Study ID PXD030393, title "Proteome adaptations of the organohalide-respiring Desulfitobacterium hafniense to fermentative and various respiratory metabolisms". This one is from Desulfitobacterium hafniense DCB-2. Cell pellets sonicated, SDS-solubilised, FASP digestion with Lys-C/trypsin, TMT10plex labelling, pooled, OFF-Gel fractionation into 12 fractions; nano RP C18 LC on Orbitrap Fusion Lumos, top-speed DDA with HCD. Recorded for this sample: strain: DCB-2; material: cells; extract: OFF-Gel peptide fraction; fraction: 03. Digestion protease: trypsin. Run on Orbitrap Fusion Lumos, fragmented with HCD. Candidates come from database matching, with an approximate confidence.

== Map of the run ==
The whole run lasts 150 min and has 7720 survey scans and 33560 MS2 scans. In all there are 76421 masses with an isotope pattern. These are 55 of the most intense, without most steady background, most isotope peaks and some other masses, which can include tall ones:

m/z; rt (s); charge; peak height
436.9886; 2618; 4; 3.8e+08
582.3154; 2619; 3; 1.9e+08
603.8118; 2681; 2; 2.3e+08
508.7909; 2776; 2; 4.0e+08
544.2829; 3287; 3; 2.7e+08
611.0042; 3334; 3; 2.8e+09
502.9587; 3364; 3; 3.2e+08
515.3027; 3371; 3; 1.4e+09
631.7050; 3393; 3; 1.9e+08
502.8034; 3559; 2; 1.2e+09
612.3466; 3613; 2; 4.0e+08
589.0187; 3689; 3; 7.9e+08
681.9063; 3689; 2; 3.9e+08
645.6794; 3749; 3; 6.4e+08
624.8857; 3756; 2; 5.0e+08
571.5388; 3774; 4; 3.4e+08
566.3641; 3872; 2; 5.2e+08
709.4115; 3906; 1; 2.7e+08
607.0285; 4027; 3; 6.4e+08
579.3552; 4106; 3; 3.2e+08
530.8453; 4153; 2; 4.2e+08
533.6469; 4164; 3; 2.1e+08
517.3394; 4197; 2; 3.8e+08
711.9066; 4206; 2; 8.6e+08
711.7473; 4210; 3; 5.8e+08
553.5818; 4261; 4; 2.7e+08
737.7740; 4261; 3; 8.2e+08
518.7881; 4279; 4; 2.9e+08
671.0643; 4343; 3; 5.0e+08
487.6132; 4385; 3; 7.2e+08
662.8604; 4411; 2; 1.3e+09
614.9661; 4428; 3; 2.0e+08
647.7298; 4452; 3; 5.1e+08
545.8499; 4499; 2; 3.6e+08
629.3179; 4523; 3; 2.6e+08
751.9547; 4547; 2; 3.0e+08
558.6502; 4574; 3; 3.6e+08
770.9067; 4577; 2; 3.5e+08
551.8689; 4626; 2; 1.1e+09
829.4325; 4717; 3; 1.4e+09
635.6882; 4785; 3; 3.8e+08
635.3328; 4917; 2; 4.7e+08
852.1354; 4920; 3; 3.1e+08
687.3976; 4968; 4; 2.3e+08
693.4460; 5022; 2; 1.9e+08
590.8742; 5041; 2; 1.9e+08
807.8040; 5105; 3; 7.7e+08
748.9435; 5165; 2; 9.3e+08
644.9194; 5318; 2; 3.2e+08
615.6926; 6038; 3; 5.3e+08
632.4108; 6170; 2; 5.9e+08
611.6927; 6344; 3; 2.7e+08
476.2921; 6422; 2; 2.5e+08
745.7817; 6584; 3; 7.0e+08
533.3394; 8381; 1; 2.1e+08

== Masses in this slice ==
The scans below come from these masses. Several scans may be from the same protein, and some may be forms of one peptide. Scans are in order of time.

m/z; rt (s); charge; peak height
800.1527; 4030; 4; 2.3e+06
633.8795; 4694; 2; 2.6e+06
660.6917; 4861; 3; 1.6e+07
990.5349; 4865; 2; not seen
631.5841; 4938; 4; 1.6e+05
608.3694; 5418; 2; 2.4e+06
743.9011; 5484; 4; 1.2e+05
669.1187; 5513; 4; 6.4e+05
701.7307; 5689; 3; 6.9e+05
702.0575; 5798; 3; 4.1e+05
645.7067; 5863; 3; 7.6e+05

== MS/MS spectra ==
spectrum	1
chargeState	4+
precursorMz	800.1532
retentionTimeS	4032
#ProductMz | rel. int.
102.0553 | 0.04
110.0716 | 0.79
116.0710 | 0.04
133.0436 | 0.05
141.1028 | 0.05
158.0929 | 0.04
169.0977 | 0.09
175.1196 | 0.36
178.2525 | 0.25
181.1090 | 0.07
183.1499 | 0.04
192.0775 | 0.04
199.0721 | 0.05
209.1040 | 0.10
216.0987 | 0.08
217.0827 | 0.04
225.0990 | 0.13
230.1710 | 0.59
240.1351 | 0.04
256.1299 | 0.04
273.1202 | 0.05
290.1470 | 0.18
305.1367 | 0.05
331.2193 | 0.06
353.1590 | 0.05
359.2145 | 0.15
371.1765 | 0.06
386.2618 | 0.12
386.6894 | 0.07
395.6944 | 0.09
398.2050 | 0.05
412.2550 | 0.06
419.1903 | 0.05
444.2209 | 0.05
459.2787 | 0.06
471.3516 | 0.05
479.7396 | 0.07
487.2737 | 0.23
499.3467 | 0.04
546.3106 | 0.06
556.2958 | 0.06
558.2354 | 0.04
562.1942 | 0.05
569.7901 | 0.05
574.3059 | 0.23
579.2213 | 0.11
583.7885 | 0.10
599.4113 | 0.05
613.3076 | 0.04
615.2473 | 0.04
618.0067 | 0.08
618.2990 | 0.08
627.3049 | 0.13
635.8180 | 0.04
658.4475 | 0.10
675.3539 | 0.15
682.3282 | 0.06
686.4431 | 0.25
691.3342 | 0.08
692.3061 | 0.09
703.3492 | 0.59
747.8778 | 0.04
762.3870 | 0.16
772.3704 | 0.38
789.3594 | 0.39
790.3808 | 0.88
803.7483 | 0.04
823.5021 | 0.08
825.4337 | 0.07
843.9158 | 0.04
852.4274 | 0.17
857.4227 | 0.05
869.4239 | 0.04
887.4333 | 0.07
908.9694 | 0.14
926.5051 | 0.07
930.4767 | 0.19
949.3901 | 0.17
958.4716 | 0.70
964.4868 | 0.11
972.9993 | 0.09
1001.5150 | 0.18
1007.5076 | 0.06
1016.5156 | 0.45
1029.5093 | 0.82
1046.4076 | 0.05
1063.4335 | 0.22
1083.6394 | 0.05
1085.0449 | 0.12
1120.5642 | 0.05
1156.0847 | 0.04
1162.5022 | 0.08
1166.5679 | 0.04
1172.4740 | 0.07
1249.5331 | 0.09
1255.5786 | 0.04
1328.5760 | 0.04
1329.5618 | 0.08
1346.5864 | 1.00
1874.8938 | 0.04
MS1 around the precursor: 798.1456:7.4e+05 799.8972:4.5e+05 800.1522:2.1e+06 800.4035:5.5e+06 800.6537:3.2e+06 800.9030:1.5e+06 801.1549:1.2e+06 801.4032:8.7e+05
Candidate peptides: {"[TMT6plex]-EQSESPAAHSQLK[TMT6plex]PSVNC[Carbamidomethyl]PLC[Carbamidomethyl]EDR": "firm"}
Assigned peaks:
* 1346.5864 = y11+
* 790.3808 = b5+
* 1029.5093 = b8+
* 110.0716 = H immonium
* 958.4716 = b7+
* 703.3492 = b4+
* 230.1710 = tag ion
* 1016.5156 = y15++
* 789.3594 = y6+
* 772.3704 = b5-H2O+
* 175.1196 = y1+
* 686.4431 = internal-SQLK[TMT6plex]
* 487.2737 = b2+
* 574.3059 = b3+
* 1063.4335 = y8+
* 930.4767 = a7+
* 1001.5150 = a8+
* 290.1470 = y2+
* 949.3901 = y7+
* 852.4274 = y12++
* 762.3870 = a5+
* 675.3539 = a4+
* 359.2145 = b1+
* 908.9694 = y13++
* 627.3049 = b10++
* 225.0990 = internal-HS
* 1085.0449 = y16++
* 579.2213 = y4+
* 964.4868 = y14-NH3++
* 209.1040 = internal-AH
* 583.7885 = b9++
* 169.0977 = internal-PA
* 972.9993 = y14++
* 1249.5331 = y10+
* 692.3061 = y5+
* 216.0987 = internal-QS
* 1162.5022 = y9+
* 691.3342 = b11++
* 618.0067 = b13+++
* 618.2990 = b10-H2O++
* 1329.5618 = y11-NH3+
* 926.5051 = b13++
* 181.1090 = internal-AH-CO
* 887.4333 = b6+
* 331.2193 = a1+
* 546.3106 = a3+
* 459.2787 = a2+
* 682.3282 = b11-H2O++
* 1007.5076 = y15-H2O++
* 371.1765 = internal-C[Carbamidomethyl]PL
* 556.2958 = b3-H2O+
* 133.0436 = C(cam) immonium
* 471.3516 = internal-LK[TMT6plex]
* 199.0721 = internal-SE-H2O
* 562.1942 = y4-NH3+
* 1120.5642 = y17++
* 419.1903 = y3+
* 398.2050 = internal-PSVN
* 141.1028 = internal-PA-CO
* 1046.4076 = y8-NH3+
* 599.4113 = internal-QLK[TMT6plex]
* 273.1202 = y2-NH3+
* 353.1590 = internal-HSQ
* 1328.5760 = y11-H2O+
* 843.9158 = y12-NH3++
* 158.0929 = y1-NH3+
* 240.1351 = internal-PAA
* 803.7483 = b18+++
* 1156.0847 = y18++
* 869.4239 = b6-H2O+
* 102.0553 = E immonium
* 747.8778 = b12++
* 558.2354 = internal-PSVNC[Carbamidomethyl]
* 615.2473 = internal-PLC[Carbamidomethyl]ED
* 256.1299 = internal-SPA
* 1166.5679 = b9+
* 217.0827 = internal-SE

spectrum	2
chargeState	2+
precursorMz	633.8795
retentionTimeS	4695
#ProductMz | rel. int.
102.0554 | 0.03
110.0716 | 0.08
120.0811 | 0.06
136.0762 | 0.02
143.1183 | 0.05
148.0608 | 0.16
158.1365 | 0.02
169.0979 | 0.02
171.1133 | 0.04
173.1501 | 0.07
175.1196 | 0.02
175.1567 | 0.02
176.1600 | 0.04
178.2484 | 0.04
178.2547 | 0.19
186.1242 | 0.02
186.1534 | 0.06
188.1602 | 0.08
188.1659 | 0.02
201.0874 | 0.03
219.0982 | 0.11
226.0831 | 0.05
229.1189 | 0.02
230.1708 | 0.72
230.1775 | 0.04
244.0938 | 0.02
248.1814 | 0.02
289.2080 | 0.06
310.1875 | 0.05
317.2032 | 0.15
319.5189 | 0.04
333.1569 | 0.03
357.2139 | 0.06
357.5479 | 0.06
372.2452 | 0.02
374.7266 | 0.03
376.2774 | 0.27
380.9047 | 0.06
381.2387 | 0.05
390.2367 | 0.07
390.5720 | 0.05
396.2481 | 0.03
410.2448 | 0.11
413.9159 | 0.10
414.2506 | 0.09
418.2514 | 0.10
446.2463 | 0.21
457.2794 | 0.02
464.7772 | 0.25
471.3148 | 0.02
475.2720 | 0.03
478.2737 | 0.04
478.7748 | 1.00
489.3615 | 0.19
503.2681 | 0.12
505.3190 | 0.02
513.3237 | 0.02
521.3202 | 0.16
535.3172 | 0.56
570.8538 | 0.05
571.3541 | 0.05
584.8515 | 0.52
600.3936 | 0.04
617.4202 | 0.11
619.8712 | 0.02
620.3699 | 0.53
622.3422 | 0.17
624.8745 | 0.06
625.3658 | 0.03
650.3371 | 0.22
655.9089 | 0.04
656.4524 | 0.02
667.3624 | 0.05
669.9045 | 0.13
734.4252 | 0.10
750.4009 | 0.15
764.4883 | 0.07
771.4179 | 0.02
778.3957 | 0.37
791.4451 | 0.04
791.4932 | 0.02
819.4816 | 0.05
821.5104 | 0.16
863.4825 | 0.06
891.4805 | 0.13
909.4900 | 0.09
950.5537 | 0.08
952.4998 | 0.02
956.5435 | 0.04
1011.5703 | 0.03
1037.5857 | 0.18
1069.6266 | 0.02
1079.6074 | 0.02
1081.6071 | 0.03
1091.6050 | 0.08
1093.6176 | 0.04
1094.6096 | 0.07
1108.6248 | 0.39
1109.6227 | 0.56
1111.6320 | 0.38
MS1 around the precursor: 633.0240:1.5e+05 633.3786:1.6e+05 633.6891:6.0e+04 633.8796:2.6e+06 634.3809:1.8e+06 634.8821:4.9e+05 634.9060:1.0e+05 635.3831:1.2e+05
Candidate peptides: {"[TMT6plex]-SEGFQLK[TMT6plex]": "firm"}
Assigned peaks:
* 230.1708 = tag ion
* 778.3957 = b5+
* 376.2774 = y1+
* 650.3371 = b4+
* 446.2463 = b2+
* 489.3615 = y2+
* 622.3422 = a4+
* 821.5104 = y5+
* 317.2032 = b1+
* 750.4009 = a5+
* 891.4805 = b6+
* 503.2681 = b3+
* 617.4202 = y3+
* 418.2514 = a2+
* 950.5537 = y6+
* 764.4883 = y4+
* 624.8745 = precursor-H2O++
* 863.4825 = a6+
* 289.2080 = a1+
* 120.0811 = F immonium
* 600.3936 = y3-NH3+
* 625.3658 = precursor-NH3++
* 475.2720 = a3+
* 333.1569 = internal-GFQ
* 102.0554 = E immonium

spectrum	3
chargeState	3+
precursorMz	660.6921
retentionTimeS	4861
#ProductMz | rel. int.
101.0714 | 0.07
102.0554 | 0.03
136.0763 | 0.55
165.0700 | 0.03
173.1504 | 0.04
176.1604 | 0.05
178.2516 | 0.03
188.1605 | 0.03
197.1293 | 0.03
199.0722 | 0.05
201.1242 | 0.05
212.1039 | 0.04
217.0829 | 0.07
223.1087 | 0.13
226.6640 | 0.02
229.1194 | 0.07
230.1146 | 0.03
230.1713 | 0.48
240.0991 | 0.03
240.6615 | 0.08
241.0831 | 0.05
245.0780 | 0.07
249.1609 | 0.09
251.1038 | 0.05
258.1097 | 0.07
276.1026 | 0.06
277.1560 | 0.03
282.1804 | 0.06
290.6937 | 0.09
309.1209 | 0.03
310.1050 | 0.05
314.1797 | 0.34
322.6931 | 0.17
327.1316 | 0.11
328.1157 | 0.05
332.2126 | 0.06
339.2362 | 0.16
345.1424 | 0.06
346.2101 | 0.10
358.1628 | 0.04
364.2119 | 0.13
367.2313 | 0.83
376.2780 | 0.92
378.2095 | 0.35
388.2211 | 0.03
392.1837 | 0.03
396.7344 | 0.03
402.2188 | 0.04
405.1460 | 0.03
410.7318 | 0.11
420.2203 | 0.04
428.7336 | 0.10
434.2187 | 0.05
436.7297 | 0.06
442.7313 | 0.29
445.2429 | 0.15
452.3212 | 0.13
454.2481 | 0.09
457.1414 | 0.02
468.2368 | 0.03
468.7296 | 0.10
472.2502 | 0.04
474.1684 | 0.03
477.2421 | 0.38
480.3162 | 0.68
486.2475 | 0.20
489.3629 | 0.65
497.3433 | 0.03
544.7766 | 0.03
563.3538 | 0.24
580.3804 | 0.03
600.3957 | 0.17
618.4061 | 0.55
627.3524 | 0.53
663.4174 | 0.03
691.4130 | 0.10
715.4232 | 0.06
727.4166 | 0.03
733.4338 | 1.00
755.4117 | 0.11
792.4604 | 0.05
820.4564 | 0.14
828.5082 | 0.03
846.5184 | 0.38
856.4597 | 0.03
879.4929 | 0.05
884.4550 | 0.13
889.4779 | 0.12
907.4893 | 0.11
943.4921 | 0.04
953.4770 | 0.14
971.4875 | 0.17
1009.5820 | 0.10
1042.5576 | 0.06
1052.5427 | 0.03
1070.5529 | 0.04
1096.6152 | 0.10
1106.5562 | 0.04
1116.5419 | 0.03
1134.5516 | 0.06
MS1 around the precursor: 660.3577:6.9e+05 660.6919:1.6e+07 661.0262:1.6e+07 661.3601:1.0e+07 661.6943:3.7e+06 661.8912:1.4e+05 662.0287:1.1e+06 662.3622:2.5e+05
Candidate peptides: {"[TMT6plex]-HIM[Oxidation]QESYLDELK[TMT6plex]": "firm"}
Assigned peaks:
* 733.4338 = y4+
* 376.2780 = y1+
* 367.2313 = b1+
* 480.3162 = b2+
* 489.3629 = y2+
* 618.4061 = y3+
* 136.0763 = Y immonium
* 627.3524 = b3+
* 230.1713 = tag ion
* 477.2421 = b6-H2O++
* 846.5184 = y5+
* 378.2095 = b4++
* 314.1797 = b3++
* 442.7313 = b5++
* 563.3538 = b3-CH4SO+
* 486.2475 = b6++
* 600.3957 = y3-H2O+
* 971.4875 = b6+
* 339.2362 = a1+
* 953.4770 = b6-H2O+
* 820.4564 = b5-CH4SO+
* 452.3212 = a2+
* 884.4550 = b5+
* 223.1087 = internal-SY-CO
* 907.4893 = b6-CH4SO+
* 327.1316 = internal-QES-H2O
* 755.4117 = b4+
* 1096.6152 = y7+
* 1009.5820 = y6+
* 691.4130 = b4-CH4SO+
* 249.1609 = internal-YL-CO
* 240.6615 = b2++
* 101.0714 = Q immonium
* 245.0780 = internal-DE
* 229.1194 = internal-LD
* 258.1097 = internal-QE
* 217.0829 = internal-ES
* 345.1424 = internal-QES
* 276.1026 = internal-M[Oxidation]Q
* 715.4232 = y4-H2O+
* 1134.5516 = b7+
* 199.0722 = internal-ES-H2O
* 251.1038 = internal-SY
* 434.2187 = b5-NH3++
* 201.1242 = internal-LD-CO
* 1106.5562 = a7+
* 358.1628 = internal-LDE
* 1070.5529 = b7-CH4SO+
* 943.4921 = a6+
* 102.0554 = E immonium
* 1116.5419 = b7-H2O+
* 392.1837 = internal-YLD
* 405.1460 = internal-M[Oxidation]QE
* 240.0991 = internal-QE-H2O
* 727.4166 = a4+
* 828.5082 = y5-H2O+
* 856.4597 = a5+
* 277.1560 = internal-YL
* 230.1146 = internal-QE-CO

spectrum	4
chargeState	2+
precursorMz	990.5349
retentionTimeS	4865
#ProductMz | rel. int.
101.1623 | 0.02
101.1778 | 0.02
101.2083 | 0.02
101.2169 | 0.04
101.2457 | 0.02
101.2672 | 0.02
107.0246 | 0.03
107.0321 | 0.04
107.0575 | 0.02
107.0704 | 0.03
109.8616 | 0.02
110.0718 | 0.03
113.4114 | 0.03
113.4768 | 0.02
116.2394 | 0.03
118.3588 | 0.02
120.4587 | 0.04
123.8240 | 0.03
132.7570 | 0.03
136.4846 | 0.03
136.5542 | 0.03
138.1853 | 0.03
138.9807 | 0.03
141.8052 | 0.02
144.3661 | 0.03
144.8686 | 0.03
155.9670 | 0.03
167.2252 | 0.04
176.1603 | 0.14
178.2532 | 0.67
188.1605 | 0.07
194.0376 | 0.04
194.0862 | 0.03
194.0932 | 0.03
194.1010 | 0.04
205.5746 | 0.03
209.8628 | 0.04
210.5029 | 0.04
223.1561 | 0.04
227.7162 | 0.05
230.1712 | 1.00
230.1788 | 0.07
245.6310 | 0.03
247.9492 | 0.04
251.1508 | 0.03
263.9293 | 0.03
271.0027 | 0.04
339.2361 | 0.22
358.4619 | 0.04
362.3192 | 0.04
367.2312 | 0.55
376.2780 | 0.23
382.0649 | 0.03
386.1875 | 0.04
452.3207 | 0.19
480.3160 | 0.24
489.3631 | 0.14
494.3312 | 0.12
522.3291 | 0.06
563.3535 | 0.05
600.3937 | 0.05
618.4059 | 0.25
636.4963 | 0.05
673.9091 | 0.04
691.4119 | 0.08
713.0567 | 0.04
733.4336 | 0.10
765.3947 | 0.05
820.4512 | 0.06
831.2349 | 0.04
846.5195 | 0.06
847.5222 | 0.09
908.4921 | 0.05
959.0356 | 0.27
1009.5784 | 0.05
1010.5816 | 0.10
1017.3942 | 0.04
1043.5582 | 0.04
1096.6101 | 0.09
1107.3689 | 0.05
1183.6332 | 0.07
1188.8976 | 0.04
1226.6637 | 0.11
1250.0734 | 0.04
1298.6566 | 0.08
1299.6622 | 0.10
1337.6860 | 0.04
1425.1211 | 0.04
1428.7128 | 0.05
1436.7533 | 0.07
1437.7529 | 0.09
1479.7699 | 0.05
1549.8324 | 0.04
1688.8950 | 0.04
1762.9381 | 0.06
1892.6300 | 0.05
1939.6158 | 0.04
The same neutral mass as scan 3, at another charge and at about the same time. Recurring here: that scan's b2+, y1+, y2+, y3+, y4+, y5+, y6+ and y7+.
Candidate peptides: {"[TMT6plex]-HIM[Oxidation]QESYLDELK[TMT6plex]": "firm"}
Assigned peaks:
* 230.1712 = tag ion
* 367.2312 = b1+
* 618.4059 = y3+
* 480.3160 = b2+
* 376.2780 = y1+
* 339.2361 = a1+
* 452.3207 = a2+
* 489.3631 = y2+
* 1299.6622 = b9-CH4SO+ 13C
* 733.4336 = y4+
* 1096.6101 = y7+
* 1437.7529 = y10-CH4SO+ 13C
* 1298.6566 = b9-CH4SO+
* 691.4119 = b4-CH4SO+
* 1436.7533 = y10-CH4SO+
* 1183.6332 = b8-CH4SO+
* 820.4512 = b5-CH4SO+
* 846.5195 = y5+
* 600.3937 = y3-H2O+
* 1009.5784 = y6+
* 563.3535 = b3-CH4SO+
* 1549.8324 = y11-CH4SO+
* 110.0718 = H immonium

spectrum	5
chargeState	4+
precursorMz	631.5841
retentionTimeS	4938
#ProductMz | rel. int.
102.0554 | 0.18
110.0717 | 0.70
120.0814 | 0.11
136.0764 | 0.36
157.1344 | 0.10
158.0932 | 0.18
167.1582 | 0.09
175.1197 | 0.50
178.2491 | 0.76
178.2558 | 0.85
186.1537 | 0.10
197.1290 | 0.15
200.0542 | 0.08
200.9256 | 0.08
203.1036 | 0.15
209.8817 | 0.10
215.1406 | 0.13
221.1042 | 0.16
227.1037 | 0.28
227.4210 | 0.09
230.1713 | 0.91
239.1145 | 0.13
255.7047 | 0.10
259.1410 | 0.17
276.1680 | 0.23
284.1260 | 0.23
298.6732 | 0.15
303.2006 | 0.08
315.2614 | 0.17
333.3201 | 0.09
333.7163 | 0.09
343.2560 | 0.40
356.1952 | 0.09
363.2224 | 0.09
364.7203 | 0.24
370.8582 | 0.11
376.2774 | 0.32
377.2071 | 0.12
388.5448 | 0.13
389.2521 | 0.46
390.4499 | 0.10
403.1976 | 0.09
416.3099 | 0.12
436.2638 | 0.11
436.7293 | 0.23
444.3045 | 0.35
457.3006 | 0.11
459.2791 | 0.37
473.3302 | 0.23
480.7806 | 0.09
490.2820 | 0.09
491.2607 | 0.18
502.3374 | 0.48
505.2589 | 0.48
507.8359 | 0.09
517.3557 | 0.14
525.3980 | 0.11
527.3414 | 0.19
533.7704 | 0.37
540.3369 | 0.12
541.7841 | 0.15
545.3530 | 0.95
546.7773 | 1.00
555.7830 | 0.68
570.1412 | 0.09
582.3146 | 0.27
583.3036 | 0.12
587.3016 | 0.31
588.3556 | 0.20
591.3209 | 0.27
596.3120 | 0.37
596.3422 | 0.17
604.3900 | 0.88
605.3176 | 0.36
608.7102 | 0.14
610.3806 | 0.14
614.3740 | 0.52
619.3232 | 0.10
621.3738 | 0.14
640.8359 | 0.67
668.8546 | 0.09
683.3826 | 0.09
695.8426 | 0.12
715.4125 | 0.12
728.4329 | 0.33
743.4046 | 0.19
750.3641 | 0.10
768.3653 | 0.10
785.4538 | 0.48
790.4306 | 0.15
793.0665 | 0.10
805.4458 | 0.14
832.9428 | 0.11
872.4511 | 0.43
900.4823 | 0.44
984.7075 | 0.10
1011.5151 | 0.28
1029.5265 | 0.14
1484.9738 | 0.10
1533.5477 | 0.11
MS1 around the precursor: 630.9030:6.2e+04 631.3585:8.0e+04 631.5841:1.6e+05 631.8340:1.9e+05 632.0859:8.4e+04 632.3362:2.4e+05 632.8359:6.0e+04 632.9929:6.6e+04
Candidate peptides: {"[TMT6plex]-ASAHFEHTVAITEN[Deamidated]GPEILTR": "good"}
Assigned peaks:
* 546.7773 = b8-H2O++
* 230.1713 = tag ion
* 110.0717 = H immonium
* 555.7830 = b8++
* 640.8359 = b10++
* 175.1197 = y1+
* 502.3374 = y4+
* 505.2589 = b7++
* 785.4538 = y7+
* 389.2521 = y3+
* 900.4823 = y8+
* 872.4511 = b6+
* 596.3120 = b9-H2O++
* 459.2791 = b3+
* 605.3176 = b9++
* 728.4329 = y6+
* 227.1037 = internal-PE
* 1011.5151 = y9-H2O+
* 364.7203 = y6++
* 284.1260 = internal-GPE
* 276.1680 = y2+
* 436.7293 = b6++
* 743.4046 = b5+
* 102.0554 = E immonium
* 158.0932 = y1-NH3+
* 596.3422 = b4+
* 259.1410 = y2-NH3+
* 221.1042 = internal-HT-H2O
* 197.1290 = internal-IT-H2O
* 298.6732 = b4++
* 1029.5265 = y9+
* 215.1406 = internal-IT
* 239.1145 = internal-HT
* 715.4125 = a5+
* 370.8582 = b8+++
* 120.0814 = F immonium

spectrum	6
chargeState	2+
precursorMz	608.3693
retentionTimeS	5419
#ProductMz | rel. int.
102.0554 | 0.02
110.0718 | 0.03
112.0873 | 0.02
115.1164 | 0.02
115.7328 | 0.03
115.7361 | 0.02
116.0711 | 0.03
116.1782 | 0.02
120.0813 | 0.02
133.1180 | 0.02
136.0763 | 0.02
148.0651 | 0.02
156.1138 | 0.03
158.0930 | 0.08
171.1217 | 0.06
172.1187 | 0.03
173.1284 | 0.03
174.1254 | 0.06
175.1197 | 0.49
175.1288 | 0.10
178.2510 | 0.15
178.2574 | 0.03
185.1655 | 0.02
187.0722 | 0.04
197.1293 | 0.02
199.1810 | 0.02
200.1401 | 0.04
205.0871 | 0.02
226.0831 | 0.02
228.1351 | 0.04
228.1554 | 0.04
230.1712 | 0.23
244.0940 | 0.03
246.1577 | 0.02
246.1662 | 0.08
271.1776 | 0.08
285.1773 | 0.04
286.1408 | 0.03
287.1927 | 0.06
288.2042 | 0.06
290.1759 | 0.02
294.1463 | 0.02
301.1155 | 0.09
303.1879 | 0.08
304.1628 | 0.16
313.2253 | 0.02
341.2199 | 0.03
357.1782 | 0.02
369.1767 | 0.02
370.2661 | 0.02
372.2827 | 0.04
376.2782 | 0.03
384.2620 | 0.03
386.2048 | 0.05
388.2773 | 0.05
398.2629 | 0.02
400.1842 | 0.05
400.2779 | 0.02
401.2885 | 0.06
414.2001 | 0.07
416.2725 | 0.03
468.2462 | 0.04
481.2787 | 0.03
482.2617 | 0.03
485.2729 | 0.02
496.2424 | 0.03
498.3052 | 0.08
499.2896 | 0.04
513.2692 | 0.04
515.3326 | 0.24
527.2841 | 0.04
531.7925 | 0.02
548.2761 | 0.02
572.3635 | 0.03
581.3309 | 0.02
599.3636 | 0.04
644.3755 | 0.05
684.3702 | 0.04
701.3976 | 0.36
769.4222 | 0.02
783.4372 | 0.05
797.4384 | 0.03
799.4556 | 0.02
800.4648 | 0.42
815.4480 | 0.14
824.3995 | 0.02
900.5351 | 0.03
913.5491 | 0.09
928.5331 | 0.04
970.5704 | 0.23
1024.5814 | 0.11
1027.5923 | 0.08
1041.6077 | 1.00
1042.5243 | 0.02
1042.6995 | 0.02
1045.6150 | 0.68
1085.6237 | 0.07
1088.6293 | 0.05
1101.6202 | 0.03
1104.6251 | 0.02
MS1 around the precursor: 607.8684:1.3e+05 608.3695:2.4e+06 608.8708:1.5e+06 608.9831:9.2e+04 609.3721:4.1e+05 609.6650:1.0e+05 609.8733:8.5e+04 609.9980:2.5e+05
Candidate peptides: {"[TMT6plex]-QTIENILR": "speculative", "[TMT6plex]-QTINEILR": "speculative"}
Assigned peaks for the leading candidate:
* 175.1197 = y1+
* 515.3326 = y4+
* 230.1712 = tag ion
* 815.4480 = b5+
* 271.1776 = y2-NH3+
* 498.3052 = y4-NH3+
* 158.0930 = y1-NH3+
* 401.2885 = y3+
* 288.2042 = y2+
* 644.3755 = y5+
* 599.3636 = precursor-H2O++
* 928.5331 = b6+
* 384.2620 = y3-NH3+
* 572.3635 = b3+
* 900.5351 = a6+
* 341.2199 = internal-NIL
* 797.4384 = b5-H2O+
* 357.1782 = internal-IEN
* 112.0873 = R-NH3 immonium
* 102.0554 = E immonium

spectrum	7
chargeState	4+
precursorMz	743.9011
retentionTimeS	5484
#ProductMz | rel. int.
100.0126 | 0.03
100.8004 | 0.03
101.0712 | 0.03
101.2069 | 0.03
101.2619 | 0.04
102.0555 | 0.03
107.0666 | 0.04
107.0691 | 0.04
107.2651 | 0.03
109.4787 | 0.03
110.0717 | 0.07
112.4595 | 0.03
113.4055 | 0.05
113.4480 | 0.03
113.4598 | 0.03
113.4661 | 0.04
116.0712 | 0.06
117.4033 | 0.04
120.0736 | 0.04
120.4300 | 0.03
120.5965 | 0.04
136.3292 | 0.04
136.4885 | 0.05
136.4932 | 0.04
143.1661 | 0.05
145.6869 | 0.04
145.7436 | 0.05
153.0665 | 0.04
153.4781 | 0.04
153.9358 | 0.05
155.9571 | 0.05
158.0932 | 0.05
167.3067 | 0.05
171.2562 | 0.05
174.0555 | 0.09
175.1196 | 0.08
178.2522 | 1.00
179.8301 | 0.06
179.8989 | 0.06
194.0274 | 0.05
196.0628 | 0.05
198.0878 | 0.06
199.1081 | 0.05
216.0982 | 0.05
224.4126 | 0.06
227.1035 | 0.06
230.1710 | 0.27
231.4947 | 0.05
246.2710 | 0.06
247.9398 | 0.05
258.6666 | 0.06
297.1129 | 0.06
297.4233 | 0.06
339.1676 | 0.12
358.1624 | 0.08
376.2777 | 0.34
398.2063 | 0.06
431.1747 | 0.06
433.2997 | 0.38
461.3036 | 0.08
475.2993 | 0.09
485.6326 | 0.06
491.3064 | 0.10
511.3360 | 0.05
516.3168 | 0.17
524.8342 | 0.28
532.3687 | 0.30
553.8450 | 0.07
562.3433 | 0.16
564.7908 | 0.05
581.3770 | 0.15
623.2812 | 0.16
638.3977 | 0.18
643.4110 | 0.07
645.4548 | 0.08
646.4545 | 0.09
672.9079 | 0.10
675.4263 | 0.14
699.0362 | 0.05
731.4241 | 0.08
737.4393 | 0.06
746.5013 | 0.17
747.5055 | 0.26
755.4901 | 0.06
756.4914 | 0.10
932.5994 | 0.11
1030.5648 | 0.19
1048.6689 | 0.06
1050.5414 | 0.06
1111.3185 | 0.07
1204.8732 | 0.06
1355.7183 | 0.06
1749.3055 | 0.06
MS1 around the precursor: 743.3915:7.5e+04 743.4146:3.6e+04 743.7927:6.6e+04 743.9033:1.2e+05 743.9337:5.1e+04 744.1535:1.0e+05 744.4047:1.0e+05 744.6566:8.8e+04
Candidate peptides: unknown

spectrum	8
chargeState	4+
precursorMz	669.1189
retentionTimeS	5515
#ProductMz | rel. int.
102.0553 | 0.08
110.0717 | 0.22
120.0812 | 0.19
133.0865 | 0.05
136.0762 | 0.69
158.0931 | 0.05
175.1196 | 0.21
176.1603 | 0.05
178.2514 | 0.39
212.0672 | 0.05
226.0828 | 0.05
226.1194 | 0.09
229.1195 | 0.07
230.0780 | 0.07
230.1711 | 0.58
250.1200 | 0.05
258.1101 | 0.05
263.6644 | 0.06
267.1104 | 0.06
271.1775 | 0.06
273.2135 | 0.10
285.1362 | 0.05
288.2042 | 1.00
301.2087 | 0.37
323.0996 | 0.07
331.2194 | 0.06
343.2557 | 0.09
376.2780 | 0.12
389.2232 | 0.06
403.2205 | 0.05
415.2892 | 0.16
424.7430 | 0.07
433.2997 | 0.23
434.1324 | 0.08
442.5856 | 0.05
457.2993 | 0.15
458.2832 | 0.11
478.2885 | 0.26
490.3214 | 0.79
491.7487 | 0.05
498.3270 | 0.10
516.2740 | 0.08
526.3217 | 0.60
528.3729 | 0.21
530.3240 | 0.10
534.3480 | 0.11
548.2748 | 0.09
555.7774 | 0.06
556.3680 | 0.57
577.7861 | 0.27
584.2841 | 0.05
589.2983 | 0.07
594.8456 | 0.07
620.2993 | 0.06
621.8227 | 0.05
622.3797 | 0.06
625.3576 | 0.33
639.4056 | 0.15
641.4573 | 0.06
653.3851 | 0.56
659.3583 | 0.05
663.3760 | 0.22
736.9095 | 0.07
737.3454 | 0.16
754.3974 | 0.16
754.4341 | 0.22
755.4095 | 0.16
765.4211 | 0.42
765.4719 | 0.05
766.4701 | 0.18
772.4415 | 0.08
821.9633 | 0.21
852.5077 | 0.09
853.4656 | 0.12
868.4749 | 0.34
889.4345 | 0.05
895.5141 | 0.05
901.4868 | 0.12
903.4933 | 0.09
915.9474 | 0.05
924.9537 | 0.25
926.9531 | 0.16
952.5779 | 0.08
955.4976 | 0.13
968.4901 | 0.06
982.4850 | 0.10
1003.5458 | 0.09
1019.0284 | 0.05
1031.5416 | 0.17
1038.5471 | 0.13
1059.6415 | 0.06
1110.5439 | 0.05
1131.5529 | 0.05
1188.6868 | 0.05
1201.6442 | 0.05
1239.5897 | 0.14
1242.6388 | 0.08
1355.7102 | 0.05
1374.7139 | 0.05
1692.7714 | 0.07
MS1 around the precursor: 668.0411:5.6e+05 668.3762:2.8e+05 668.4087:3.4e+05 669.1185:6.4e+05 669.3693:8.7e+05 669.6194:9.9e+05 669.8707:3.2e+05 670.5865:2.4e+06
Candidate peptides: {"[TMT6plex]-APQIDNYLGFHEIK[TMT6plex]GEDLR": "firm"}
Assigned peaks:
* 288.2042 = y2+
* 136.0762 = Y immonium
* 526.3217 = b3+
* 230.1711 = tag ion
* 765.4211 = y11++
* 301.2087 = b1+
* 868.4749 = b6+
* 110.0717 = H immonium
* 754.4341 = b5+
* 663.3760 = y9++
* 821.9633 = y12++
* 528.3729 = internal-IK[TMT6plex]G
* 175.1196 = y1+
* 120.0812 = F immonium
* 1031.5416 = b7+
* 639.4056 = b4+
* 530.3240 = y7++
* 498.3270 = a3+
* 273.2135 = a1+
* 1003.5458 = a7+
* 903.4933 = y13++
* 102.0553 = E immonium
* 736.9095 = y10++
* 589.2983 = y5+
* 594.8456 = y8++
* 271.1775 = y2-NH3+
* 1059.6415 = y7+
* 622.3797 = b4-NH3+
* 442.5856 = y9+++
* 659.3583 = internal-K[TMT6plex]GED
* 158.0931 = y1-NH3+
* 1188.6868 = y8+
* 1201.6442 = b9+

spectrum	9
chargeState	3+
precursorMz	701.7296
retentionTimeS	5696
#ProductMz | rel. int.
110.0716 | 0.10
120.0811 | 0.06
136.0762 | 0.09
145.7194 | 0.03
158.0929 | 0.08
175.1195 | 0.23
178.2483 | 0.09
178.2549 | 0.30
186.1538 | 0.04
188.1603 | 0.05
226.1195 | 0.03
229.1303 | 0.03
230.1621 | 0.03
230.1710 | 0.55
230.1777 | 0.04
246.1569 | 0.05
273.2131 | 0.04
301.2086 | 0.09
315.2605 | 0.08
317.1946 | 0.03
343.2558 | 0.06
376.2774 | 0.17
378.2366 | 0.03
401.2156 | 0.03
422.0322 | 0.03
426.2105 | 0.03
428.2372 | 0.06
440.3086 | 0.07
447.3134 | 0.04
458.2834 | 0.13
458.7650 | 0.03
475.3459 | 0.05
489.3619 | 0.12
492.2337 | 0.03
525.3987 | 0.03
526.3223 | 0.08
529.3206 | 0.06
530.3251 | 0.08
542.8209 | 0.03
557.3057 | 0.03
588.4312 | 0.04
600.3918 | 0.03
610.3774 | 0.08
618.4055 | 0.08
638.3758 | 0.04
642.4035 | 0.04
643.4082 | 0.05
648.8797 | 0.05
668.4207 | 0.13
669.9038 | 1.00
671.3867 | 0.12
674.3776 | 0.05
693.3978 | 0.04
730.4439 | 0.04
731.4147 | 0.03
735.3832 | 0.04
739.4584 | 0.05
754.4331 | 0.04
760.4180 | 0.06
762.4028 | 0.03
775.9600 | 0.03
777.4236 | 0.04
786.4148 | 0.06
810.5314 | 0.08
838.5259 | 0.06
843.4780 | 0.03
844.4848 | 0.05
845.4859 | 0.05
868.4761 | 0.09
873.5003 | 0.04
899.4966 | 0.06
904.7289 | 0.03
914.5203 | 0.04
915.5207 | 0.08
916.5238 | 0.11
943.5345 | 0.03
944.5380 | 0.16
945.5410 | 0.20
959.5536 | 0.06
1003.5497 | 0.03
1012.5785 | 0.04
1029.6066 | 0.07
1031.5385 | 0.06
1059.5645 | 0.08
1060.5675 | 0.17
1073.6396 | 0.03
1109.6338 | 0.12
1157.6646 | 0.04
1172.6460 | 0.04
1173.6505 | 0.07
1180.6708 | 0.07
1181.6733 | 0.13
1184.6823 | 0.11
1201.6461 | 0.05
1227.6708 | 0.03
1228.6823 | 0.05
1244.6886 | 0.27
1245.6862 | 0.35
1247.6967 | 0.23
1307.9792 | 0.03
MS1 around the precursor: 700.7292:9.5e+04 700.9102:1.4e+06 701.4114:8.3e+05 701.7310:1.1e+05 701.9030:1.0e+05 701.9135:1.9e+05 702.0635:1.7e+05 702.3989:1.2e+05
Relative to scan 8, this peptide measures about 570.28 Da lighter. Recurring here: scan 8's b1+, b3+, b5+, b6+, b7+ and b9+. Shifted by that mass, divided by the ion's charge: scan 8's y7+ to 489.3619 (y2+ here), y8+ to 618.4055 (y3+ here), y9++ to 378.2366 (y4++ here).
Candidate peptides: {"[TMT6plex]-APQIDNYLGFHEIK[TMT6plex]": "good"}
Assigned peaks:
* 230.1710 = tag ion
* 376.2774 = y1+
* 489.3619 = y2+
* 110.0716 = H immonium
* 868.4761 = b6+
* 301.2086 = b1+
* 136.0762 = Y immonium
* 618.4055 = y3+
* 526.3223 = b3+
* 1173.6505 = a9+
* 1031.5385 = b7+
* 959.5536 = y6+
* 120.0811 = F immonium
* 1201.6461 = b9+
* 754.4331 = b5+
* 273.2131 = a1+
* 378.2366 = y4++
* 600.3918 = y3-H2O+
* 1003.5497 = a7+

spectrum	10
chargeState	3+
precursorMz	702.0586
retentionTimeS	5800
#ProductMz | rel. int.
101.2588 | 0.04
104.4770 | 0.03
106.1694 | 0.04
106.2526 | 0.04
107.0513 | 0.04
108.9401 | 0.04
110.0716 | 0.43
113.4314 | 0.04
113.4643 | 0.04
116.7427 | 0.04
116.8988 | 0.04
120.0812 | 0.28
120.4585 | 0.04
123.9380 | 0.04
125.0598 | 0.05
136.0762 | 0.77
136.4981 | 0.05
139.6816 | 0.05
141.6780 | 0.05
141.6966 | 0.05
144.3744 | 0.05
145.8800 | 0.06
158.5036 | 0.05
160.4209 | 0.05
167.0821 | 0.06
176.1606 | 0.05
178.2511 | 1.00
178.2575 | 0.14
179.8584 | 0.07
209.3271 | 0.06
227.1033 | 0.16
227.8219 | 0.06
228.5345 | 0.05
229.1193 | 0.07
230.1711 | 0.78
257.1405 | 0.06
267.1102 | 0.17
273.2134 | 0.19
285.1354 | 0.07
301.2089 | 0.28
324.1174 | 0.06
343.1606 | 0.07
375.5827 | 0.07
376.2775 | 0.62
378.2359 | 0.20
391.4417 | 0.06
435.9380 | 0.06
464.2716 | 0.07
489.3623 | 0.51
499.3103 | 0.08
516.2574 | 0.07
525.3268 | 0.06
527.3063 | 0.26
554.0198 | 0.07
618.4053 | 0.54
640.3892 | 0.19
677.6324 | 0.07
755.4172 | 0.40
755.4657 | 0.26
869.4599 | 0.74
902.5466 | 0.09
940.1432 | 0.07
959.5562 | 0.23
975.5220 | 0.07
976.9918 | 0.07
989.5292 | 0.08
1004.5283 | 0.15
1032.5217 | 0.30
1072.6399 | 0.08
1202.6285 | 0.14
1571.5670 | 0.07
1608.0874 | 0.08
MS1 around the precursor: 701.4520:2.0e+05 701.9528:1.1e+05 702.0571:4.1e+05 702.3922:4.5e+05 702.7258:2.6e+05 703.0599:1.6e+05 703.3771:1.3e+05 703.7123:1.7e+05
Compared with scan 9, the neutral mass is about 0.99 Da heavier. Shared peaks include scan 9's b1+, y1+, y2+, y3+, y4++ and y6+. Shifted by that mass: scan 9's b3+ to 527.3063, b5+ to 755.4172, b6+ to 869.4599, b7+ to 1032.5217, b9+ to 1202.6285.
Candidate peptides: {"[TMT6plex]-APQ[Deamidated]IDNYLGFHEIK[TMT6plex]": "firm"}
Assigned peaks:
* 230.1711 = tag ion
* 136.0762 = Y immonium
* 869.4599 = b6+
* 376.2775 = y1+
* 618.4053 = y3+
* 489.3623 = y2+
* 110.0716 = H immonium
* 755.4172 = b5+
* 1032.5217 = b7+
* 120.0812 = F immonium
* 301.2089 = b1+
* 527.3063 = b3+
* 755.4657 = y4+
* 959.5562 = y6+
* 378.2359 = y4++
* 273.2134 = a1+
* 640.3892 = b4+
* 267.1102 = internal-HE
* 227.1033 = internal-PQ[Deamidated]
* 1004.5283 = a7+
* 1202.6285 = b9+
* 1072.6399 = y7+
* 499.3103 = a3+
* 285.1354 = internal-FH
* 229.1193 = internal-ID
* 343.1606 = internal-IDN
* 257.1405 = internal-FH-CO

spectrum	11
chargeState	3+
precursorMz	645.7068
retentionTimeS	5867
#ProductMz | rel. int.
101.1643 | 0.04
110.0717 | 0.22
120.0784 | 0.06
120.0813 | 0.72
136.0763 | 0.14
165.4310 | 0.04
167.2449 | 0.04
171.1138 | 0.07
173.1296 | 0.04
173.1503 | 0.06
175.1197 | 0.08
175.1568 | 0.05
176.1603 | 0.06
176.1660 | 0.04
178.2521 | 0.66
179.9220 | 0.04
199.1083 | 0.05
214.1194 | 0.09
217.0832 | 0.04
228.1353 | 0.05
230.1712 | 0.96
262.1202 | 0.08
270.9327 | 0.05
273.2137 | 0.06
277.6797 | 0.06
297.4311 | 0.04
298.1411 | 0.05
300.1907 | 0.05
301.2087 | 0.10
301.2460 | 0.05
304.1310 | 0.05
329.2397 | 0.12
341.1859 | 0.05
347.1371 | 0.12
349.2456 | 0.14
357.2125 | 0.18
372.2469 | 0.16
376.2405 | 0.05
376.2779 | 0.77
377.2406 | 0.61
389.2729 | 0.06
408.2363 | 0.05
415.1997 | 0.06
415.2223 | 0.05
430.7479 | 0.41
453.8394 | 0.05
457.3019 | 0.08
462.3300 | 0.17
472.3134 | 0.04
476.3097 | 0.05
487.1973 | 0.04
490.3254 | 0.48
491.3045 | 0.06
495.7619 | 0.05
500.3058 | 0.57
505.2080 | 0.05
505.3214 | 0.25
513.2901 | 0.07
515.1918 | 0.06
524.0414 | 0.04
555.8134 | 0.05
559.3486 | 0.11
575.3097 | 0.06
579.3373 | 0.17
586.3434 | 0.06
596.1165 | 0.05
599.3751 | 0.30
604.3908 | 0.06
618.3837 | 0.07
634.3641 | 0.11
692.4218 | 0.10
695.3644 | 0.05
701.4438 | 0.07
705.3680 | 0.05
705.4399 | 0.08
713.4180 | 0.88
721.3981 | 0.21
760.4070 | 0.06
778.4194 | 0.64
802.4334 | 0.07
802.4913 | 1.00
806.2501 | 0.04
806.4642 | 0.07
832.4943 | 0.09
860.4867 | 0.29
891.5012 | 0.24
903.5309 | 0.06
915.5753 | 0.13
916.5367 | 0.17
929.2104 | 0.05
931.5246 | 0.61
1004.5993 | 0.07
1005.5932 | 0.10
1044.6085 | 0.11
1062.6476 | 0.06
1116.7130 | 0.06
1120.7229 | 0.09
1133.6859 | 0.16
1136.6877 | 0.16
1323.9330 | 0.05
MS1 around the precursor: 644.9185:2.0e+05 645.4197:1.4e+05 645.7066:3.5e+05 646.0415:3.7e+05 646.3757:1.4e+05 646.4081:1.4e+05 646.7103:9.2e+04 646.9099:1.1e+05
Candidate peptides: {"[TMT6plex]-AAQVNFAILGSEEK[TMT6plex]": "firm"}
Assigned peaks:
* 230.1712 = tag ion
* 713.4180 = b5+
* 376.2779 = y1+
* 120.0813 = F immonium
* 778.4194 = y5+
* 931.5246 = b7+
* 500.3058 = b3+
* 599.3751 = b4+
* 860.4867 = b6+
* 505.3214 = y2+
* 891.5012 = y6+
* 721.3981 = y4+
* 372.2469 = b2+
* 634.3641 = y3+
* 1044.6085 = b8+
* 301.2087 = b1+
* 832.4943 = a6+
* 273.2137 = a1+
* 760.4070 = y5-H2O+
* 903.5309 = a7+
* 472.3134 = a3+

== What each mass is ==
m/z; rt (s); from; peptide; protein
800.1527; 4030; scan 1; [TMT6plex]-EQSESPAAHSQLK[TMT6plex]PSVNC[Carbamidomethyl]PLC[Carbamidomethyl]EDR; IstB domain protein ATP-binding protein (B8FX90)
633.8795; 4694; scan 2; [TMT6plex]-SEGFQLK[TMT6plex]; Thioredoxin-disulfide reductase (B8FU89)
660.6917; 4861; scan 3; [TMT6plex]-HIM[Oxidation]QESYLDELK[TMT6plex]; IstB domain protein ATP-binding protein (B8FX90)
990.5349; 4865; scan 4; [TMT6plex]-HIM[Oxidation]QESYLDELK[TMT6plex]; IstB domain protein ATP-binding protein (B8FX90)
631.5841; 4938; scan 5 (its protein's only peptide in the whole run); [TMT6plex]-ASAHFEHTVAITEN[Deamidated]GPEILTR; map (rests on one peptide)
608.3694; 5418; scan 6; [TMT6plex]-QTIENILR (only a guess); -
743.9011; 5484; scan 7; unknown; -
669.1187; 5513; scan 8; [TMT6plex]-APQIDNYLGFHEIK[TMT6plex]GEDLR; Thioredoxin-disulfide reductase (B8FU89)
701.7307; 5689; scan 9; [TMT6plex]-APQIDNYLGFHEIK[TMT6plex]; Thioredoxin-disulfide reductase (B8FU89)
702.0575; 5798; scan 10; [TMT6plex]-APQ[Deamidated]IDNYLGFHEIK[TMT6plex]; Thioredoxin-disulfide reductase (B8FU89)
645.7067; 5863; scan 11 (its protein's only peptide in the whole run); [TMT6plex]-AAQVNFAILGSEEK[TMT6plex]; 4Fe-4S ferredoxin-type domain-containing protein (B8FXG4) (rests on one peptide)

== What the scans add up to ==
- Scans 1, 3 and 4: 2 peptides of IstB domain protein ATP-binding protein (Dhaf_2785, B8FX90). These scans cover residues 6-17 and 21-44 of its 275 residues.
- Scans 2, 8, 9 and 10: 3 peptides of Thioredoxin-disulfide reductase (Dhaf_2475, B8FU89). These scans cover residues 2-8 and 51-69 of its 293 residues.